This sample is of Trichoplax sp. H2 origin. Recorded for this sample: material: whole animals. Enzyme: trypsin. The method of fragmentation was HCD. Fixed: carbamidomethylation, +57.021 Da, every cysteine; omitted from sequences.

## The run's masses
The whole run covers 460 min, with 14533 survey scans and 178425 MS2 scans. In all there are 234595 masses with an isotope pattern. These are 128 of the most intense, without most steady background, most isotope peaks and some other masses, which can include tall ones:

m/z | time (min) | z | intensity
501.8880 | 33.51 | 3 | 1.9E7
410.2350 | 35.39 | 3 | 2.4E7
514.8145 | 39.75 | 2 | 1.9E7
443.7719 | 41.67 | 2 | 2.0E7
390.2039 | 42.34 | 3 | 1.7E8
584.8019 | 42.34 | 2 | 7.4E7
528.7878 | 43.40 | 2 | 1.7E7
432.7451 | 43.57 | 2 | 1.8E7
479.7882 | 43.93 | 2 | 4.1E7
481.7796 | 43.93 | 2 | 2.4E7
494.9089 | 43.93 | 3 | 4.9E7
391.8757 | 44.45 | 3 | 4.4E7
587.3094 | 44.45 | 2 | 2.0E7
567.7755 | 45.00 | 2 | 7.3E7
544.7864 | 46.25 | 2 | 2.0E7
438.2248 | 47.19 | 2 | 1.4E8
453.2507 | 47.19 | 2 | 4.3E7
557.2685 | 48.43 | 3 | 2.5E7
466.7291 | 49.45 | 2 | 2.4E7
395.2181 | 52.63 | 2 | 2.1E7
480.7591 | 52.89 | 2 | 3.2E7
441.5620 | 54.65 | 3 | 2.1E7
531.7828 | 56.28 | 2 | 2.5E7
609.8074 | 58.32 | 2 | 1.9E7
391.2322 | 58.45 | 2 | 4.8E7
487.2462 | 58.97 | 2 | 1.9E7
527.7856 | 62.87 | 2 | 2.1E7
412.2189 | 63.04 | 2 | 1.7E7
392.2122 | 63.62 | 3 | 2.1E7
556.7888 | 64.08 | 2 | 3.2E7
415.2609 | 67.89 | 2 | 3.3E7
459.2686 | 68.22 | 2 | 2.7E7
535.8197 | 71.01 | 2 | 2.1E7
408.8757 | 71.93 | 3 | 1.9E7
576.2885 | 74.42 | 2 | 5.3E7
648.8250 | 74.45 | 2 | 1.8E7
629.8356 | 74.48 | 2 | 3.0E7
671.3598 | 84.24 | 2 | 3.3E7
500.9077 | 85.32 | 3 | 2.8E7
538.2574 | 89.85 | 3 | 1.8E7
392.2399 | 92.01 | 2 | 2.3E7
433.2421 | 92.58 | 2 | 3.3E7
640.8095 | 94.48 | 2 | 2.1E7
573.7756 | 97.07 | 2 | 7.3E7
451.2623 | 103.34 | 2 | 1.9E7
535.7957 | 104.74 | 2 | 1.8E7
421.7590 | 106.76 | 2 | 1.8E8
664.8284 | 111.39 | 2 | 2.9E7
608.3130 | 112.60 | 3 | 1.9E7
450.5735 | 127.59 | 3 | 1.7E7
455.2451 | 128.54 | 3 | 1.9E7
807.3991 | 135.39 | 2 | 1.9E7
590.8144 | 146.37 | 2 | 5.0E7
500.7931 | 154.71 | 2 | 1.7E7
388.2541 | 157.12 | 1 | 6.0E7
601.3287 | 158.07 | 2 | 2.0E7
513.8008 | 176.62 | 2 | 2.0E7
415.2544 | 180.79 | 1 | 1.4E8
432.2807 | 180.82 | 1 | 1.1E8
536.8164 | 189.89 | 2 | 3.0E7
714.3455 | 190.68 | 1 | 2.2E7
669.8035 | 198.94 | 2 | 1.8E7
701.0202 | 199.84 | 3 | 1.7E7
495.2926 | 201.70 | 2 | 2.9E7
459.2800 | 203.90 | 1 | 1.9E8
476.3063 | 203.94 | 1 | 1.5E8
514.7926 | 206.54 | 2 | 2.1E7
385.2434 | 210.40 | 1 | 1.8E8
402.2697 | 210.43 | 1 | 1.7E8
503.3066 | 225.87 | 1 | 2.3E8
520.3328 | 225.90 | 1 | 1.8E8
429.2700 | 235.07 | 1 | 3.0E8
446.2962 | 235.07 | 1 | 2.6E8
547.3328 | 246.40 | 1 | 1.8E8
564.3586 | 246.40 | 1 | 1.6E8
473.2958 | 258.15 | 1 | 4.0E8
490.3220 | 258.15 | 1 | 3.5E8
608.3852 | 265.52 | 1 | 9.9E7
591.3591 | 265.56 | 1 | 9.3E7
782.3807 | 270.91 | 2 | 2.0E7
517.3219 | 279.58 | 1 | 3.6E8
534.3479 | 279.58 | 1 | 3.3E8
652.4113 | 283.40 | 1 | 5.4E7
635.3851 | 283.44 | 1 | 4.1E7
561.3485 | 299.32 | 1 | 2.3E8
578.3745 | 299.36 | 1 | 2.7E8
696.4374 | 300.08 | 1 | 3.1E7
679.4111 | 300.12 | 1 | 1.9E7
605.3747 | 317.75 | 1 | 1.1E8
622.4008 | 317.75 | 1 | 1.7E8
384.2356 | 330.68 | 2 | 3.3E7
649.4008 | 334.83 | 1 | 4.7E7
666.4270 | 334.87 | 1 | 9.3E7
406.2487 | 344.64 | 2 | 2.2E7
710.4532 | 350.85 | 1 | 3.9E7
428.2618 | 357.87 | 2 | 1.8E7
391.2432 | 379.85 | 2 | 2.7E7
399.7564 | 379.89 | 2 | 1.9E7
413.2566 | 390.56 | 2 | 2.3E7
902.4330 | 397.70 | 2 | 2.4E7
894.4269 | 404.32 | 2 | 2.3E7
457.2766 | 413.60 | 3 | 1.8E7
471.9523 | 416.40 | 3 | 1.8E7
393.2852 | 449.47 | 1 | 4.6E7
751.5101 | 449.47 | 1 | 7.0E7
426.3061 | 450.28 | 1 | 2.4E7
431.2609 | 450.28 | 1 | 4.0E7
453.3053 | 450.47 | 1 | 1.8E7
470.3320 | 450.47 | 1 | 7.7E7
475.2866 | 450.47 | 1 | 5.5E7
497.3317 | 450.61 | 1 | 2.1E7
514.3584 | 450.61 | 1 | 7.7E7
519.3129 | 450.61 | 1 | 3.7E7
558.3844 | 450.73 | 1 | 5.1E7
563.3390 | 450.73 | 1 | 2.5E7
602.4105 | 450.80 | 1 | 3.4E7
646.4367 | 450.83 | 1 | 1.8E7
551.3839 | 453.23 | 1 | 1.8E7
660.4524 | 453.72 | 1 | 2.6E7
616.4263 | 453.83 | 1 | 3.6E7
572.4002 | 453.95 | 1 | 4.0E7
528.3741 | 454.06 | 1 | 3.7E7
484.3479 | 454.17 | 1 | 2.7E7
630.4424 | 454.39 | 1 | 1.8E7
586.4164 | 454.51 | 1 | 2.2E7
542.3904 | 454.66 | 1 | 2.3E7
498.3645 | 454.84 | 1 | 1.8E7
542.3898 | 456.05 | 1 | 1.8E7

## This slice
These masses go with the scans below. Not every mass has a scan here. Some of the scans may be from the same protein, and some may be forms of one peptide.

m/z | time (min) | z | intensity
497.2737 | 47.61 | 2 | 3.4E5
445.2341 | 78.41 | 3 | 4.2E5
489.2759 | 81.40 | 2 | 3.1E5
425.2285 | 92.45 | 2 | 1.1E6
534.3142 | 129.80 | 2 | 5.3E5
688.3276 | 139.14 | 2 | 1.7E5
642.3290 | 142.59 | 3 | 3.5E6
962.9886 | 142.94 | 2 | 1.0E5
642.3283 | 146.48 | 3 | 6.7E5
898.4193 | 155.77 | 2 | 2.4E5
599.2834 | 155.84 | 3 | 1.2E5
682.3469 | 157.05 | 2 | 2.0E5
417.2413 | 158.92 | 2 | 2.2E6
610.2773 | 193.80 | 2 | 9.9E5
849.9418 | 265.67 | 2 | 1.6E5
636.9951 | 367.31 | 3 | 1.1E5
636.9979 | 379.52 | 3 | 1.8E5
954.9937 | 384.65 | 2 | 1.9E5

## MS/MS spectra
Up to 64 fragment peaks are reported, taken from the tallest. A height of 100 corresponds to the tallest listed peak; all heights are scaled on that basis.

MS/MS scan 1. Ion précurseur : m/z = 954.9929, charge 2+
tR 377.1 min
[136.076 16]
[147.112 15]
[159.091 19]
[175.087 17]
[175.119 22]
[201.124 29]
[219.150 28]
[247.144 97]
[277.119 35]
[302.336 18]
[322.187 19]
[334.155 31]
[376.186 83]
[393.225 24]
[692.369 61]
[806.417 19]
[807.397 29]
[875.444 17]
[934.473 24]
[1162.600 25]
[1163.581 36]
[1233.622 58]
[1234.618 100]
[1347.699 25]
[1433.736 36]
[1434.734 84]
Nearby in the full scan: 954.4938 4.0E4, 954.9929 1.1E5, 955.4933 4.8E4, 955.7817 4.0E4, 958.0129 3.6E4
Peptide candidates:
1) VFEVSLADLQN[Deamidated]GEIAFR (0.30)
2) VFEVSLADLQNGEIAFR isolated at M+1 (0.25)
The 1 Da shift has two readings: isotope or deamidation.
From: Small ribosomal subunit protein eS1 (TRIADDRAFT_36460, B3S6Y0, Trichoplax adhaerens), if the peptide is right
Fragment matches, taking the likeliest candidate:
mz,ion
175.119,y1
201.124,int SL
219.150,a2
247.144,b2
277.119,int FE
322.187,y2
376.186,b3
393.225,y3
692.369,y6
807.397,y7
1163.581,y10
1234.618,y11
1347.699,y12
1434.734,y13

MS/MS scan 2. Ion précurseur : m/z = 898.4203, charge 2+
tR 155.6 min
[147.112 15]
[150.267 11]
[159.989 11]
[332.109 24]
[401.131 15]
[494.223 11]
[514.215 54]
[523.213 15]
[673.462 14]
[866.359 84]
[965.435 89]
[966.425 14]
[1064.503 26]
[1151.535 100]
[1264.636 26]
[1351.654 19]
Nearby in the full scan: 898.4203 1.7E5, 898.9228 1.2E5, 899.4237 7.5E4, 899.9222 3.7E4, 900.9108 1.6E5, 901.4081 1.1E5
Peptide candidates:
1) ISDESISVVSNAACSEK (0.99)
From: Aminomethyltransferase (TRIADDRAFT_18436, B3RL84, Trichoplax adhaerens)
Fragment matches:
mz,ion
147.112,y1
332.109,int SDE
514.215,b5-H2O
523.213,y4
866.359,y8
965.435,y9
1064.503,y10
1151.535,y11
1264.636,y12
1351.654,y13

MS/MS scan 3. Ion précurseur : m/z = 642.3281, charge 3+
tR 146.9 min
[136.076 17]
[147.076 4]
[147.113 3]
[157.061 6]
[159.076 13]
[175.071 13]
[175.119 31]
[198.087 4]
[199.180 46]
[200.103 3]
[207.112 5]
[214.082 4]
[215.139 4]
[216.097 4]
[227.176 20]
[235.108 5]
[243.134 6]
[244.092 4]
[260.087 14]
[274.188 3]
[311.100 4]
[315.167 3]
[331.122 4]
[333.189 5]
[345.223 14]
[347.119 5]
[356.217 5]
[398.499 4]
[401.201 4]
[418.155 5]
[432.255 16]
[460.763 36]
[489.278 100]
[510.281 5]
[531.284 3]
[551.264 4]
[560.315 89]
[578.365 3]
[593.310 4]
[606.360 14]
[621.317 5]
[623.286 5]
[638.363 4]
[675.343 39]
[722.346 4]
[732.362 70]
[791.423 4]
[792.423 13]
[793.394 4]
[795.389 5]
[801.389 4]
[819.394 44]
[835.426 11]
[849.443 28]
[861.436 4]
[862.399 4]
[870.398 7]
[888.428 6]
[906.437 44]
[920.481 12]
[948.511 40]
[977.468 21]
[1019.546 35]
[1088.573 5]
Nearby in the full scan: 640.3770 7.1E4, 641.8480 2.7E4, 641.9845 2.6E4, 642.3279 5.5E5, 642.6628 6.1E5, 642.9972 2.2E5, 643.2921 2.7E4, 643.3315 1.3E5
Peptide candidates:
1) LLELHGEGVASSGDAGSAVR (0.99)
From: Small ribosomal subunit protein eS1 (TRIADDRAFT_36460, B3S6Y0, Trichoplax adhaerens)
Fragment matches:
mz,ion
147.076,int SS-CO
157.061,int SS-H2O
159.076,int AS
175.071,int SS
175.119,y1
198.087,int AGS-H2O
199.180,a2
215.139,int LE-CO
216.097,int AGS
227.176,b2
243.134,int LE
244.092,int GEG
260.087,int SGD
274.188,y2
315.167,int GVAS
331.122,int SGDA
345.223,y3
347.119,int SSGD
356.217,b3
401.201,y9-H2O²⁺
432.255,y4
489.278,y5
510.281,b10²⁺
560.315,y6
578.365,a5
606.360,b5
623.286,y14-NH3²⁺
675.343,y7
732.362,y8
792.423,b7
801.389,y9-H2O
819.394,y9
849.443,b8
888.428,y10-H2O
906.437,y10
948.511,b9
977.468,y11
1019.546,b10
1088.573,b11-H2O

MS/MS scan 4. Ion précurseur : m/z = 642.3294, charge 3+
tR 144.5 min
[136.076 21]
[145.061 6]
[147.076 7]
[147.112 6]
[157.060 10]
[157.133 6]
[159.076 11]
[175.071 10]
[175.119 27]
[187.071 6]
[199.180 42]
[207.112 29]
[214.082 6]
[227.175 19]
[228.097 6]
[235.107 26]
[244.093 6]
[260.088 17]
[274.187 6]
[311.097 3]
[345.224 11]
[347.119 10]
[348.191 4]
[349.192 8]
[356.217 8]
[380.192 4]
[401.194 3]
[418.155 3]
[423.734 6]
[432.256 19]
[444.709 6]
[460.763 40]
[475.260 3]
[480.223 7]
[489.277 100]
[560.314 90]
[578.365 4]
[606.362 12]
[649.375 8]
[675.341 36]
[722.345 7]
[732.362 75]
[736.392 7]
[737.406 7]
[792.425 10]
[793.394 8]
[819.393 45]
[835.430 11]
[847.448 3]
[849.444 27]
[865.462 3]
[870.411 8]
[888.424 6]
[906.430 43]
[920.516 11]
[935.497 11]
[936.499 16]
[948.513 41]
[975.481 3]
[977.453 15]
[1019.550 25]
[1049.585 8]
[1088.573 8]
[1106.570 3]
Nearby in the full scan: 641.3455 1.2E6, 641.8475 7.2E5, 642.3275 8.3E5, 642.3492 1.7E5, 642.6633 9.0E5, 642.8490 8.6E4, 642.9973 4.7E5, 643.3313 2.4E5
Same precursor as scan 3, but 2 min earlier. Recurring here: that scan's y3, y4, y5, y6, y7, y8, y9 and y10.
Peptide candidates:
1) LLELHGEGVASSGDAGSAVR (0.99)
From: Small ribosomal subunit protein eS1 (TRIADDRAFT_36460, B3S6Y0, Trichoplax adhaerens)
Fragment matches:
mz,ion
145.061,int SG
147.076,int SS-CO
157.060,int SS-H2O
159.076,int AS
175.071,int SS
175.119,y1
187.071,int GE
199.180,a2
227.175,b2
244.093,int GEG
260.088,int SGD
274.187,y2
345.224,y3
347.119,int SSGD
356.217,b3
380.192,int ELH
401.194,y9-H2O²⁺
432.256,y4
444.709,y10-H2O²⁺
489.277,y5
560.314,y6
578.365,a5
606.362,b5
675.341,y7
732.362,y8
792.425,b7
819.393,y9
849.444,b8
906.430,y10
920.516,a9
948.513,b9
1019.550,b10
1088.573,b11-H2O

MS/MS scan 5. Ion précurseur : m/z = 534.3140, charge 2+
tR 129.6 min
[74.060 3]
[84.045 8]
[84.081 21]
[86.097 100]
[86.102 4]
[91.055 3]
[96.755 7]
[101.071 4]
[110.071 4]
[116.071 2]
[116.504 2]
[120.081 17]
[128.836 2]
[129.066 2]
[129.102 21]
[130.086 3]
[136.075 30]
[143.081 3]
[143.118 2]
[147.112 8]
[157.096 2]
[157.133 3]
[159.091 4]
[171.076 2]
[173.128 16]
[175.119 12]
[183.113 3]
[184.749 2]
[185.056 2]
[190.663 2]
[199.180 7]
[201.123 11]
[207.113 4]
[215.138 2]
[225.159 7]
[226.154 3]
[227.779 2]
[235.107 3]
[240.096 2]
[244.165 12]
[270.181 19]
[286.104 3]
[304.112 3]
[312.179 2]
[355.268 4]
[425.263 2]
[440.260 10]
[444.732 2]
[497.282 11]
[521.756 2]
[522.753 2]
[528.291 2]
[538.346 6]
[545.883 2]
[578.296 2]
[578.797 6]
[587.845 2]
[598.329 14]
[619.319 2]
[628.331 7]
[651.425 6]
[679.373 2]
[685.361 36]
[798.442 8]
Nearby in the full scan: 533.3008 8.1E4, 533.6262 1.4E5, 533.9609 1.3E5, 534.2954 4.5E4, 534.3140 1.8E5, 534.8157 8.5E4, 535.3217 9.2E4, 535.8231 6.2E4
Peptide candidates:
1) VGLISTGPPAR (0.99)
From: Aminomethyltransferase (TRIADDRAFT_18436, B3RL84, Trichoplax adhaerens)
Fragment matches:
mz,ion
74.060,T immonium
86.097,L/I immonium
129.102,a2
157.096,b2
173.128,int IS-CO
175.119,y1
183.113,int IS-H2O
201.123,int IS
270.181,b3
440.260,y4
497.282,y5
598.329,y6
685.361,y7
798.442,y8

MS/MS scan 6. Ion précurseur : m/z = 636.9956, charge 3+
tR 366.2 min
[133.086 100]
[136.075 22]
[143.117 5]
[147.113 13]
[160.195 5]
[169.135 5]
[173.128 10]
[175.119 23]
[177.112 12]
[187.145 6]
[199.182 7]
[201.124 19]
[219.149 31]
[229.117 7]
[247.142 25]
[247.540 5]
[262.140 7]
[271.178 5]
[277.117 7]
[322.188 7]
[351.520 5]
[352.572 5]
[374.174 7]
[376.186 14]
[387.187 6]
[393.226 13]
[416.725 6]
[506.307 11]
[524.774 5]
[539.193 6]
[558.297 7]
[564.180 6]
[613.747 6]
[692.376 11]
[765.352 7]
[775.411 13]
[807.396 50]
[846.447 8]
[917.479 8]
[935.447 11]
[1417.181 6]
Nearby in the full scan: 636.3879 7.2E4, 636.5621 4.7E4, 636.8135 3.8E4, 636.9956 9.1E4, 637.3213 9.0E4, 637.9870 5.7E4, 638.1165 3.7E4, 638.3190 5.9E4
Peptide candidates:
1) VFEVSLADLQN[Deamidated]GEIAFR (0.99)
From: Small ribosomal subunit protein eS1 (TRIADDRAFT_36460, B3S6Y0, Trichoplax adhaerens)
Fragment matches:
mz,ion
175.119,y1
219.149,a2
247.142,b2
322.188,y2
376.186,b3
387.187,int SLAD
393.226,y3
506.307,y4
524.774,y9²⁺
692.376,y6
807.396,y7
935.447,y8

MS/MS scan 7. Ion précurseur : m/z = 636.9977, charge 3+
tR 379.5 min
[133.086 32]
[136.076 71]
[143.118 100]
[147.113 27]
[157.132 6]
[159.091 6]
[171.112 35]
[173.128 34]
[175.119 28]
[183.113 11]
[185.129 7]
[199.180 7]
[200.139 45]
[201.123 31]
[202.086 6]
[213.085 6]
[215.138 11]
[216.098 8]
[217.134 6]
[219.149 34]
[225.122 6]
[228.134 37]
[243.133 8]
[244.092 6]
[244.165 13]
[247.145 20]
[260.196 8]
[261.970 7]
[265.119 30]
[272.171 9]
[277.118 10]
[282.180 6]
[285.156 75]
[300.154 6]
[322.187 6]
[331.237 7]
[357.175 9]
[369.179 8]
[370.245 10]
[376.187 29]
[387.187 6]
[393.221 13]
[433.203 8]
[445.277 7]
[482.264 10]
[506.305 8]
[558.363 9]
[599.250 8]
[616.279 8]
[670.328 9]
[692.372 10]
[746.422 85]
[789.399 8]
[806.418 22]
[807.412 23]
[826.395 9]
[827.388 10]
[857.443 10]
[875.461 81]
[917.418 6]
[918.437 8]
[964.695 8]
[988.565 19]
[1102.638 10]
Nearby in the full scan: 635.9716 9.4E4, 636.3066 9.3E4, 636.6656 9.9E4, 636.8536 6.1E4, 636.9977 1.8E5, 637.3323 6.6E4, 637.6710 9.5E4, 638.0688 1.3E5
The same precursor as scan 6, but 13 min later. Shared peaks include that scan's b2, b3, y1, y2, y3, y4 and y6.
Peptide candidates:
1) VFEVSLADLQN[Deamidated]GEIAFR (0.55)
2) VFEVSLADLQNGEIAFR isolated at M+1 (0.20)
3) VFEVSLADLQ[Deamidated]NGEIAFR (0.15)
The 1 Da shift has two readings: isotope or deamidation.
From: Small ribosomal subunit protein eS1 (TRIADDRAFT_36460, B3S6Y0, Trichoplax adhaerens)
Fragment matches, taking the likeliest candidate:
mz,ion
175.119,y1
219.149,a2
247.145,b2
300.154,int LAD
322.187,y2
357.175,int DLQ
376.187,b3
387.187,int SLAD
393.221,y3
506.305,y4
692.372,y6
789.399,y7-H2O
918.437,y8-NH3

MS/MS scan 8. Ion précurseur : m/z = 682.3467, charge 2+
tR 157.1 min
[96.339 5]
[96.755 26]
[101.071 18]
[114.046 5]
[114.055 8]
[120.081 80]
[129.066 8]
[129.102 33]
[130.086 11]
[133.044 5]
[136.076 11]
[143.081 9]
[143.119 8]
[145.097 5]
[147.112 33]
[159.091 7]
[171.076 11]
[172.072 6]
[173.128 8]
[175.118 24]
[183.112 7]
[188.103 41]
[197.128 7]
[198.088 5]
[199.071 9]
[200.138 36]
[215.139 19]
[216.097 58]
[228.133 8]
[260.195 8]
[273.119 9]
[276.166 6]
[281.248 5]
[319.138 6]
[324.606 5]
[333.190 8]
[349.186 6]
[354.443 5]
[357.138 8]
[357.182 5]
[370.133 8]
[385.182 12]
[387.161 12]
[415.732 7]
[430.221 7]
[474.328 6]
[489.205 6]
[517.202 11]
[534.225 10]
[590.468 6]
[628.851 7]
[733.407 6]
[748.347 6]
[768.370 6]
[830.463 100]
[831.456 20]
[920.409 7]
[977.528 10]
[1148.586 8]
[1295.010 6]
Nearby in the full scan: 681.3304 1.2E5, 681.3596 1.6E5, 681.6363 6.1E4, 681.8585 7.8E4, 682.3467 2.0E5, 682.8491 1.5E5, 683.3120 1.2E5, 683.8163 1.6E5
Peptide candidates:
1) NTGNFPGSDTIIK (0.99)
From: Aminomethyltransferase (TRIADDRAFT_18436, B3RL84, Trichoplax adhaerens)
Fragment matches:
mz,ion
120.081,F immonium
129.102,y1-H2O
130.086,y1-NH3
147.112,y1
172.072,int GN
188.103,a2
197.128,int TI-H2O
198.088,b2-H2O
199.071,b2-NH3
215.139,int TI
216.097,b2
260.195,y2
273.119,b3
319.138,int GNF
357.138,int PGSD
370.133,b4-NH3
387.161,b4
415.732,y8²⁺
474.328,y4
517.202,b5-NH3
534.225,b5
733.407,y7
830.463,y8
977.528,y9
1148.586,y11

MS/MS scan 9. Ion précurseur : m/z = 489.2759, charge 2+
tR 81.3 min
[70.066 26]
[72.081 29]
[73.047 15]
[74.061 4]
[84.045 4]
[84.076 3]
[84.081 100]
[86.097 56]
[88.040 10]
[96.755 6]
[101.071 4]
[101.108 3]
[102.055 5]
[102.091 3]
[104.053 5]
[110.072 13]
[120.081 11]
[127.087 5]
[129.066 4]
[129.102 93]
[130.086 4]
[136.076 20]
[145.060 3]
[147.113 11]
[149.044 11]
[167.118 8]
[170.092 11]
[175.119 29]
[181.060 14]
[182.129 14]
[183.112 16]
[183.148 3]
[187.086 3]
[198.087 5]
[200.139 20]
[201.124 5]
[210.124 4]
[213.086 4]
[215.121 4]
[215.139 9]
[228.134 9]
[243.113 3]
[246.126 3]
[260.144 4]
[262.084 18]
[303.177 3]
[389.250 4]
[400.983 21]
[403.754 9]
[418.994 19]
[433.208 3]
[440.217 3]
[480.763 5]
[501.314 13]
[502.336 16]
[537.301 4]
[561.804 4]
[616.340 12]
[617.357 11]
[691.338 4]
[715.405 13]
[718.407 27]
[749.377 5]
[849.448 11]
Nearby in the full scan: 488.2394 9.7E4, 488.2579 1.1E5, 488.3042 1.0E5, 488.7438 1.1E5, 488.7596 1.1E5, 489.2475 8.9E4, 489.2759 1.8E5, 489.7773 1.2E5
Peptide candidates:
1) KMTDIITR (0.99)
From: Small ribosomal subunit protein eS1 (TRIADDRAFT_36460, B3S6Y0, Trichoplax adhaerens)
Fragment matches:
mz,ion
74.061,T immonium
84.081,K-NH3 immonium
86.097,L/I immonium
88.040,D immonium
101.108,a1
104.053,M immonium
175.119,y1
243.113,b2-NH3
260.144,b2
389.250,y3
480.763,prec-NH3²⁺
502.336,y4
617.357,y5
718.407,y6
849.448,y7

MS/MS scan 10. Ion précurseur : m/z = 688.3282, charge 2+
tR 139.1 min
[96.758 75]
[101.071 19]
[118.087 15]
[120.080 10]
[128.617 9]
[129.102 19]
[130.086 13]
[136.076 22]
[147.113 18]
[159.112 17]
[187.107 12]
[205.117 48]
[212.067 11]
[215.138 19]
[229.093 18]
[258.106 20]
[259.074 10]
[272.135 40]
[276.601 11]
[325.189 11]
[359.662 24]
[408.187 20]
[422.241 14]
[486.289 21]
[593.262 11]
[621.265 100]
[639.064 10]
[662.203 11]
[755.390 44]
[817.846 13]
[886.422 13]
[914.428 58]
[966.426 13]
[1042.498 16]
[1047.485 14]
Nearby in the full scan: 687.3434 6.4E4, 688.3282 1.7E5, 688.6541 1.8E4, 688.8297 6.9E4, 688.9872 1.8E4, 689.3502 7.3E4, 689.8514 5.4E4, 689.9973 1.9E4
Peptide candidates:
1) RDGYEPPVQESV (0.99)
From: Small ribosomal subunit protein eS1 (TRIADDRAFT_36460, B3S6Y0, Trichoplax adhaerens)
Fragment matches:
mz,ion
101.071,Q immonium
118.087,y1
136.076,Y immonium
187.107,y2-H2O
205.117,y2
258.106,int QE
272.135,b2
325.189,int PVQ
359.662,b6²⁺
408.187,b7²⁺
422.241,int PPVQ
593.262,a5
621.265,b5
755.390,y7
914.428,b8
1042.498,b9
1047.485,y9

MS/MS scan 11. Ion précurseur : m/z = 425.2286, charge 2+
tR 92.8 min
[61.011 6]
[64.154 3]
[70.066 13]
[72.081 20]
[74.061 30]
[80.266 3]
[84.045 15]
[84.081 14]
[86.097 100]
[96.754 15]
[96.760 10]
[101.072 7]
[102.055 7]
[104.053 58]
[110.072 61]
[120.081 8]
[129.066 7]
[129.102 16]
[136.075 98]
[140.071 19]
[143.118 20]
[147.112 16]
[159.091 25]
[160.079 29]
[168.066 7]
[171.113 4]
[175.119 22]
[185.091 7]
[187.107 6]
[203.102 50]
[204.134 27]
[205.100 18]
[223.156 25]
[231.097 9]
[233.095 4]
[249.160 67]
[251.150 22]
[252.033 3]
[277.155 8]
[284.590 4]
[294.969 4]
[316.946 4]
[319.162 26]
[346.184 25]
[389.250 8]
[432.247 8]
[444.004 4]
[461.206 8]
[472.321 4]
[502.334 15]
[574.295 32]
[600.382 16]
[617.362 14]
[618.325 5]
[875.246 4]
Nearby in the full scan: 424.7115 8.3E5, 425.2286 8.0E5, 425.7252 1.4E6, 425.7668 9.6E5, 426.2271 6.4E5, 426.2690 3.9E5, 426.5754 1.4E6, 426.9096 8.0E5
Relative to scan 9, this peptide measures about 128.09 Da lighter. Shared peaks include that scan's y1, y3, y4 and y5.
Peptide candidates:
1) MTDIITR (0.95)
From: Small ribosomal subunit protein eS1 (TRIADDRAFT_36460, B3S6Y0, Trichoplax adhaerens)
Fragment matches:
mz,ion
74.061,T immonium
86.097,L/I immonium
104.053,M immonium
175.119,y1
205.100,a2
233.095,b2
389.250,y3
461.206,b4
502.334,y4
574.295,b5
617.362,y5

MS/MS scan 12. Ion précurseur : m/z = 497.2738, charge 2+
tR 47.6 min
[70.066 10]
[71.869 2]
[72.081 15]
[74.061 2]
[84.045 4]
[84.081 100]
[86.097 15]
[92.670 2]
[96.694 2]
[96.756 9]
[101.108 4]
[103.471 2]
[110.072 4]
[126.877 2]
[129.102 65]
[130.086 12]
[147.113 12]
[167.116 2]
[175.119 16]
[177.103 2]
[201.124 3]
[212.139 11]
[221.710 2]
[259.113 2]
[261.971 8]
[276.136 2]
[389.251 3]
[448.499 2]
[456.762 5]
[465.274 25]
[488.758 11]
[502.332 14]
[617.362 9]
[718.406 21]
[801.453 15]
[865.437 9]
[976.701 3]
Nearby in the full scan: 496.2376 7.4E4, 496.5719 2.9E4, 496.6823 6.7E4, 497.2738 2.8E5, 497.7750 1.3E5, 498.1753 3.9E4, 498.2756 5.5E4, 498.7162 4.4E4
Against scan 9, the neutral mass is about 16.00 Da heavier. Shared peaks include scan 9's y1, y3, y4, y5 and y6. Moved by the same mass: that scan's b2 to 276.136, y7 to 865.437.
Peptide candidates:
1) KM[Oxidation]TDIITR (0.99)
From: Small ribosomal subunit protein eS1 (TRIADDRAFT_36460, B3S6Y0, Trichoplax adhaerens)
Fragment matches:
mz,ion
74.061,T immonium
84.081,K-NH3 immonium
86.097,L/I immonium
101.108,a1
175.119,y1
212.139,b2-CH4SO
259.113,b2-NH3
276.136,b2
389.251,y3
465.274,prec-CH4SO²⁺
488.758,prec-NH3²⁺
502.332,y4
617.362,y5
718.406,y6
865.437,y7

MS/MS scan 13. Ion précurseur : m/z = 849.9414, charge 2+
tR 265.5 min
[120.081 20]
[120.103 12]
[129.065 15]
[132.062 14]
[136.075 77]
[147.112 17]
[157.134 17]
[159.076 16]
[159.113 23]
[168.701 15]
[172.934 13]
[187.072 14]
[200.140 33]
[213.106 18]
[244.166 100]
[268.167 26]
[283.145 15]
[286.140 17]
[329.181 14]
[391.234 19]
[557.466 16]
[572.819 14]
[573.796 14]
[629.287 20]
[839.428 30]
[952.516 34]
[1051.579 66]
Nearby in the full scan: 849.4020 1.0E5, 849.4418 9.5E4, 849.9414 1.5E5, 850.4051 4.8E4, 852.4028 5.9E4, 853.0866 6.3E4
Peptide candidates: unknown

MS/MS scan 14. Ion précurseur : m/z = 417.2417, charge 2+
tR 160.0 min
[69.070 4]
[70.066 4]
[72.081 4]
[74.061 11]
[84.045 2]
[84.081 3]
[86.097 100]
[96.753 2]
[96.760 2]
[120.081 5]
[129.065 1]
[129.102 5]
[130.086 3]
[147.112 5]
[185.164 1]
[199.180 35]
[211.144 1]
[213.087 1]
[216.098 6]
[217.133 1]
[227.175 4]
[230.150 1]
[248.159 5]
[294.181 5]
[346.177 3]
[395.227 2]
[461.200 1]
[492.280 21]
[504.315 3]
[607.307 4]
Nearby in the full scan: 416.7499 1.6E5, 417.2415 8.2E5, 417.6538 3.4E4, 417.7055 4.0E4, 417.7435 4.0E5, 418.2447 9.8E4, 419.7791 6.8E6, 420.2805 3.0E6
Peptide candidates:
1) IIDPFTK (0.99)
From: Small ribosomal subunit protein eS1 (TRIADDRAFT_36460, B3S6Y0, Trichoplax adhaerens)
Fragment matches:
mz,ion
70.066,P immonium
74.061,T immonium
84.081,K-NH3 immonium
86.097,L/I immonium
120.081,F immonium
129.102,y1-H2O
130.086,y1-NH3
147.112,y1
199.180,a2
213.087,int DP
227.175,b2
230.150,y2-H2O
248.159,y2
346.177,int PFT
395.227,y3
461.200,int DPFT
492.280,y4
607.307,y5

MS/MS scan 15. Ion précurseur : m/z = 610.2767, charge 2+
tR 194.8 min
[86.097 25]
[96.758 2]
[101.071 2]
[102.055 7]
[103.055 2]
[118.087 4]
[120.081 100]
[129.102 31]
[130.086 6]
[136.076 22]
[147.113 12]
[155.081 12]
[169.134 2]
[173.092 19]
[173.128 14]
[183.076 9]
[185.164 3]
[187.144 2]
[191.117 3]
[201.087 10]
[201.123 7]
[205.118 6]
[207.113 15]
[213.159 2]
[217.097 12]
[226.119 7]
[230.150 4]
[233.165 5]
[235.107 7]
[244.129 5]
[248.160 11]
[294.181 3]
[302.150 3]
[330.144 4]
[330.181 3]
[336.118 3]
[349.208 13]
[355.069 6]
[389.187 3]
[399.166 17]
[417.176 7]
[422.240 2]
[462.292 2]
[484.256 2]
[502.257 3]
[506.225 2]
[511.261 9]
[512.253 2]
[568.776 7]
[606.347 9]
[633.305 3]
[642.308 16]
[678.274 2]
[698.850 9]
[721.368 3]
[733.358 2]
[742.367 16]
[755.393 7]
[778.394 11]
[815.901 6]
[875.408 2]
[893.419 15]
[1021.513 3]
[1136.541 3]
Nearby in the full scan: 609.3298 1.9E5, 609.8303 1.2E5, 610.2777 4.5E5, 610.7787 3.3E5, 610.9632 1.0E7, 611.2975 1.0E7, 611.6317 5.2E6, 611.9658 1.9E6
Against scan 10, this peptide measures about 156.10 Da lighter. The peaks in common include scan 10's y1, y2 and y7.
Peptide candidates:
1) DGYEPPVQESV (0.90)
From: Small ribosomal subunit protein eS1 (TRIADDRAFT_36460, B3S6Y0, Trichoplax adhaerens)
Fragment matches:
mz,ion
101.071,Q immonium
102.055,E immonium
118.087,y1
136.076,Y immonium
205.118,y2
336.118,b3
755.393,y7
Probably mixed in: EAFSLFDKDGDGSITTK (3+, m/z 610.96): y1 147.113, b2 201.087, y2 248.160, y3 349.208, y4 462.292, y6 606.347, y7 721.368, y8 778.394, y9 893.419, y10 1021.513, y11 1136.541

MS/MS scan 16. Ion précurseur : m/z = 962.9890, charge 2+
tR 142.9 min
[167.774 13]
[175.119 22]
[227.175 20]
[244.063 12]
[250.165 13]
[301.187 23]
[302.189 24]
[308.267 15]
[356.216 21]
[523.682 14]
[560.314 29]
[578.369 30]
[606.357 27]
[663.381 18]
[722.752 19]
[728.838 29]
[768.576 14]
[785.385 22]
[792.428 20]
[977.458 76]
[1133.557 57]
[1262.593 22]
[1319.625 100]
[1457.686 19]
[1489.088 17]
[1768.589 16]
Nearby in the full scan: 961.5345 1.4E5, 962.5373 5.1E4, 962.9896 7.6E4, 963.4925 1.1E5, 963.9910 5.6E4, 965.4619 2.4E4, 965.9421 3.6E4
The same neutral mass as scan 3, in a different charge state, but 4 min earlier. The peaks in common include that scan's b2, b3, b5, b7, y1, y6 and y11.
Peptide candidates:
1) LLELHGEGVASSGDAGSAVR (0.90)
From: Small ribosomal subunit protein eS1 (TRIADDRAFT_36460, B3S6Y0, Trichoplax adhaerens)
Fragment matches:
mz,ion
175.119,y1
227.175,b2
356.216,b3
560.314,y6
578.369,a5
606.357,b5
663.381,b6
728.838,y16²⁺
785.385,y17²⁺
792.428,b7
977.458,y11
1133.557,y13
1262.593,y14
1319.625,y15

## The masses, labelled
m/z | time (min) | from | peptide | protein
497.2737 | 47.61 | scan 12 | KM[Oxidation]TDIITR | TRIADDRAFT_36460
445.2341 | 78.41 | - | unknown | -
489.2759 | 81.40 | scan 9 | KMTDIITR | TRIADDRAFT_36460
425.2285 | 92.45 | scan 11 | MTDIITR | TRIADDRAFT_36460
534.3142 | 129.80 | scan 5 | VGLISTGPPAR | Aminomethyltransferase (B3RL84)
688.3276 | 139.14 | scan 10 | RDGYEPPVQESV | TRIADDRAFT_36460
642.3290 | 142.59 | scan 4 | LLELHGEGVASSGDAGSAVR | TRIADDRAFT_36460
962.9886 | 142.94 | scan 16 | LLELHGEGVASSGDAGSAVR | TRIADDRAFT_36460
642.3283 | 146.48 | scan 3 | LLELHGEGVASSGDAGSAVR | TRIADDRAFT_36460
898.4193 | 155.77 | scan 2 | ISDESISVVSNAACSEK | Aminomethyltransferase (B3RL84)
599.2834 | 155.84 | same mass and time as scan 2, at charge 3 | ISDESISVVSNAACSEK | Aminomethyltransferase (B3RL84)
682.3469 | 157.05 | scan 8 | NTGNFPGSDTIIK | Aminomethyltransferase (B3RL84)
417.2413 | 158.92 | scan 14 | IIDPFTK | TRIADDRAFT_36460
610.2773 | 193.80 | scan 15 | DGYEPPVQESV | TRIADDRAFT_36460
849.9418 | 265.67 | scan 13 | unknown | -
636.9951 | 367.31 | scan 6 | VFEVSLADLQN[Deamidated]GEIAFR | TRIADDRAFT_36460
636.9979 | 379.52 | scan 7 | VFEVSLADLQN[Deamidated]GEIAFR (uncertain) | TRIADDRAFT_36460
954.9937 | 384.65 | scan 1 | VFEVSLADLQN[Deamidated]GEIAFR (only a guess) | TRIADDRAFT_36460, if the peptide is right

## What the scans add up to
- Scans 2, 5 and 8: 3 peptides of Aminomethyltransferase (TRIADDRAFT_18436, B3RL84, Trichoplax adhaerens). These scans cover residues 103-119, 268-280 and 291-301 of its 373 residues.
- Scans 3, 4, 6, 7, 9, 10, 11, 12, 14, 15 and 16: 7 peptides of Small ribosomal subunit protein eS1 (TRIADDRAFT_36460, B3S6Y0, Trichoplax adhaerens). These scans cover residues 20-26, 65-81, 166-173 and 227-258 of its 258 residues. Scan 1 may belong here too.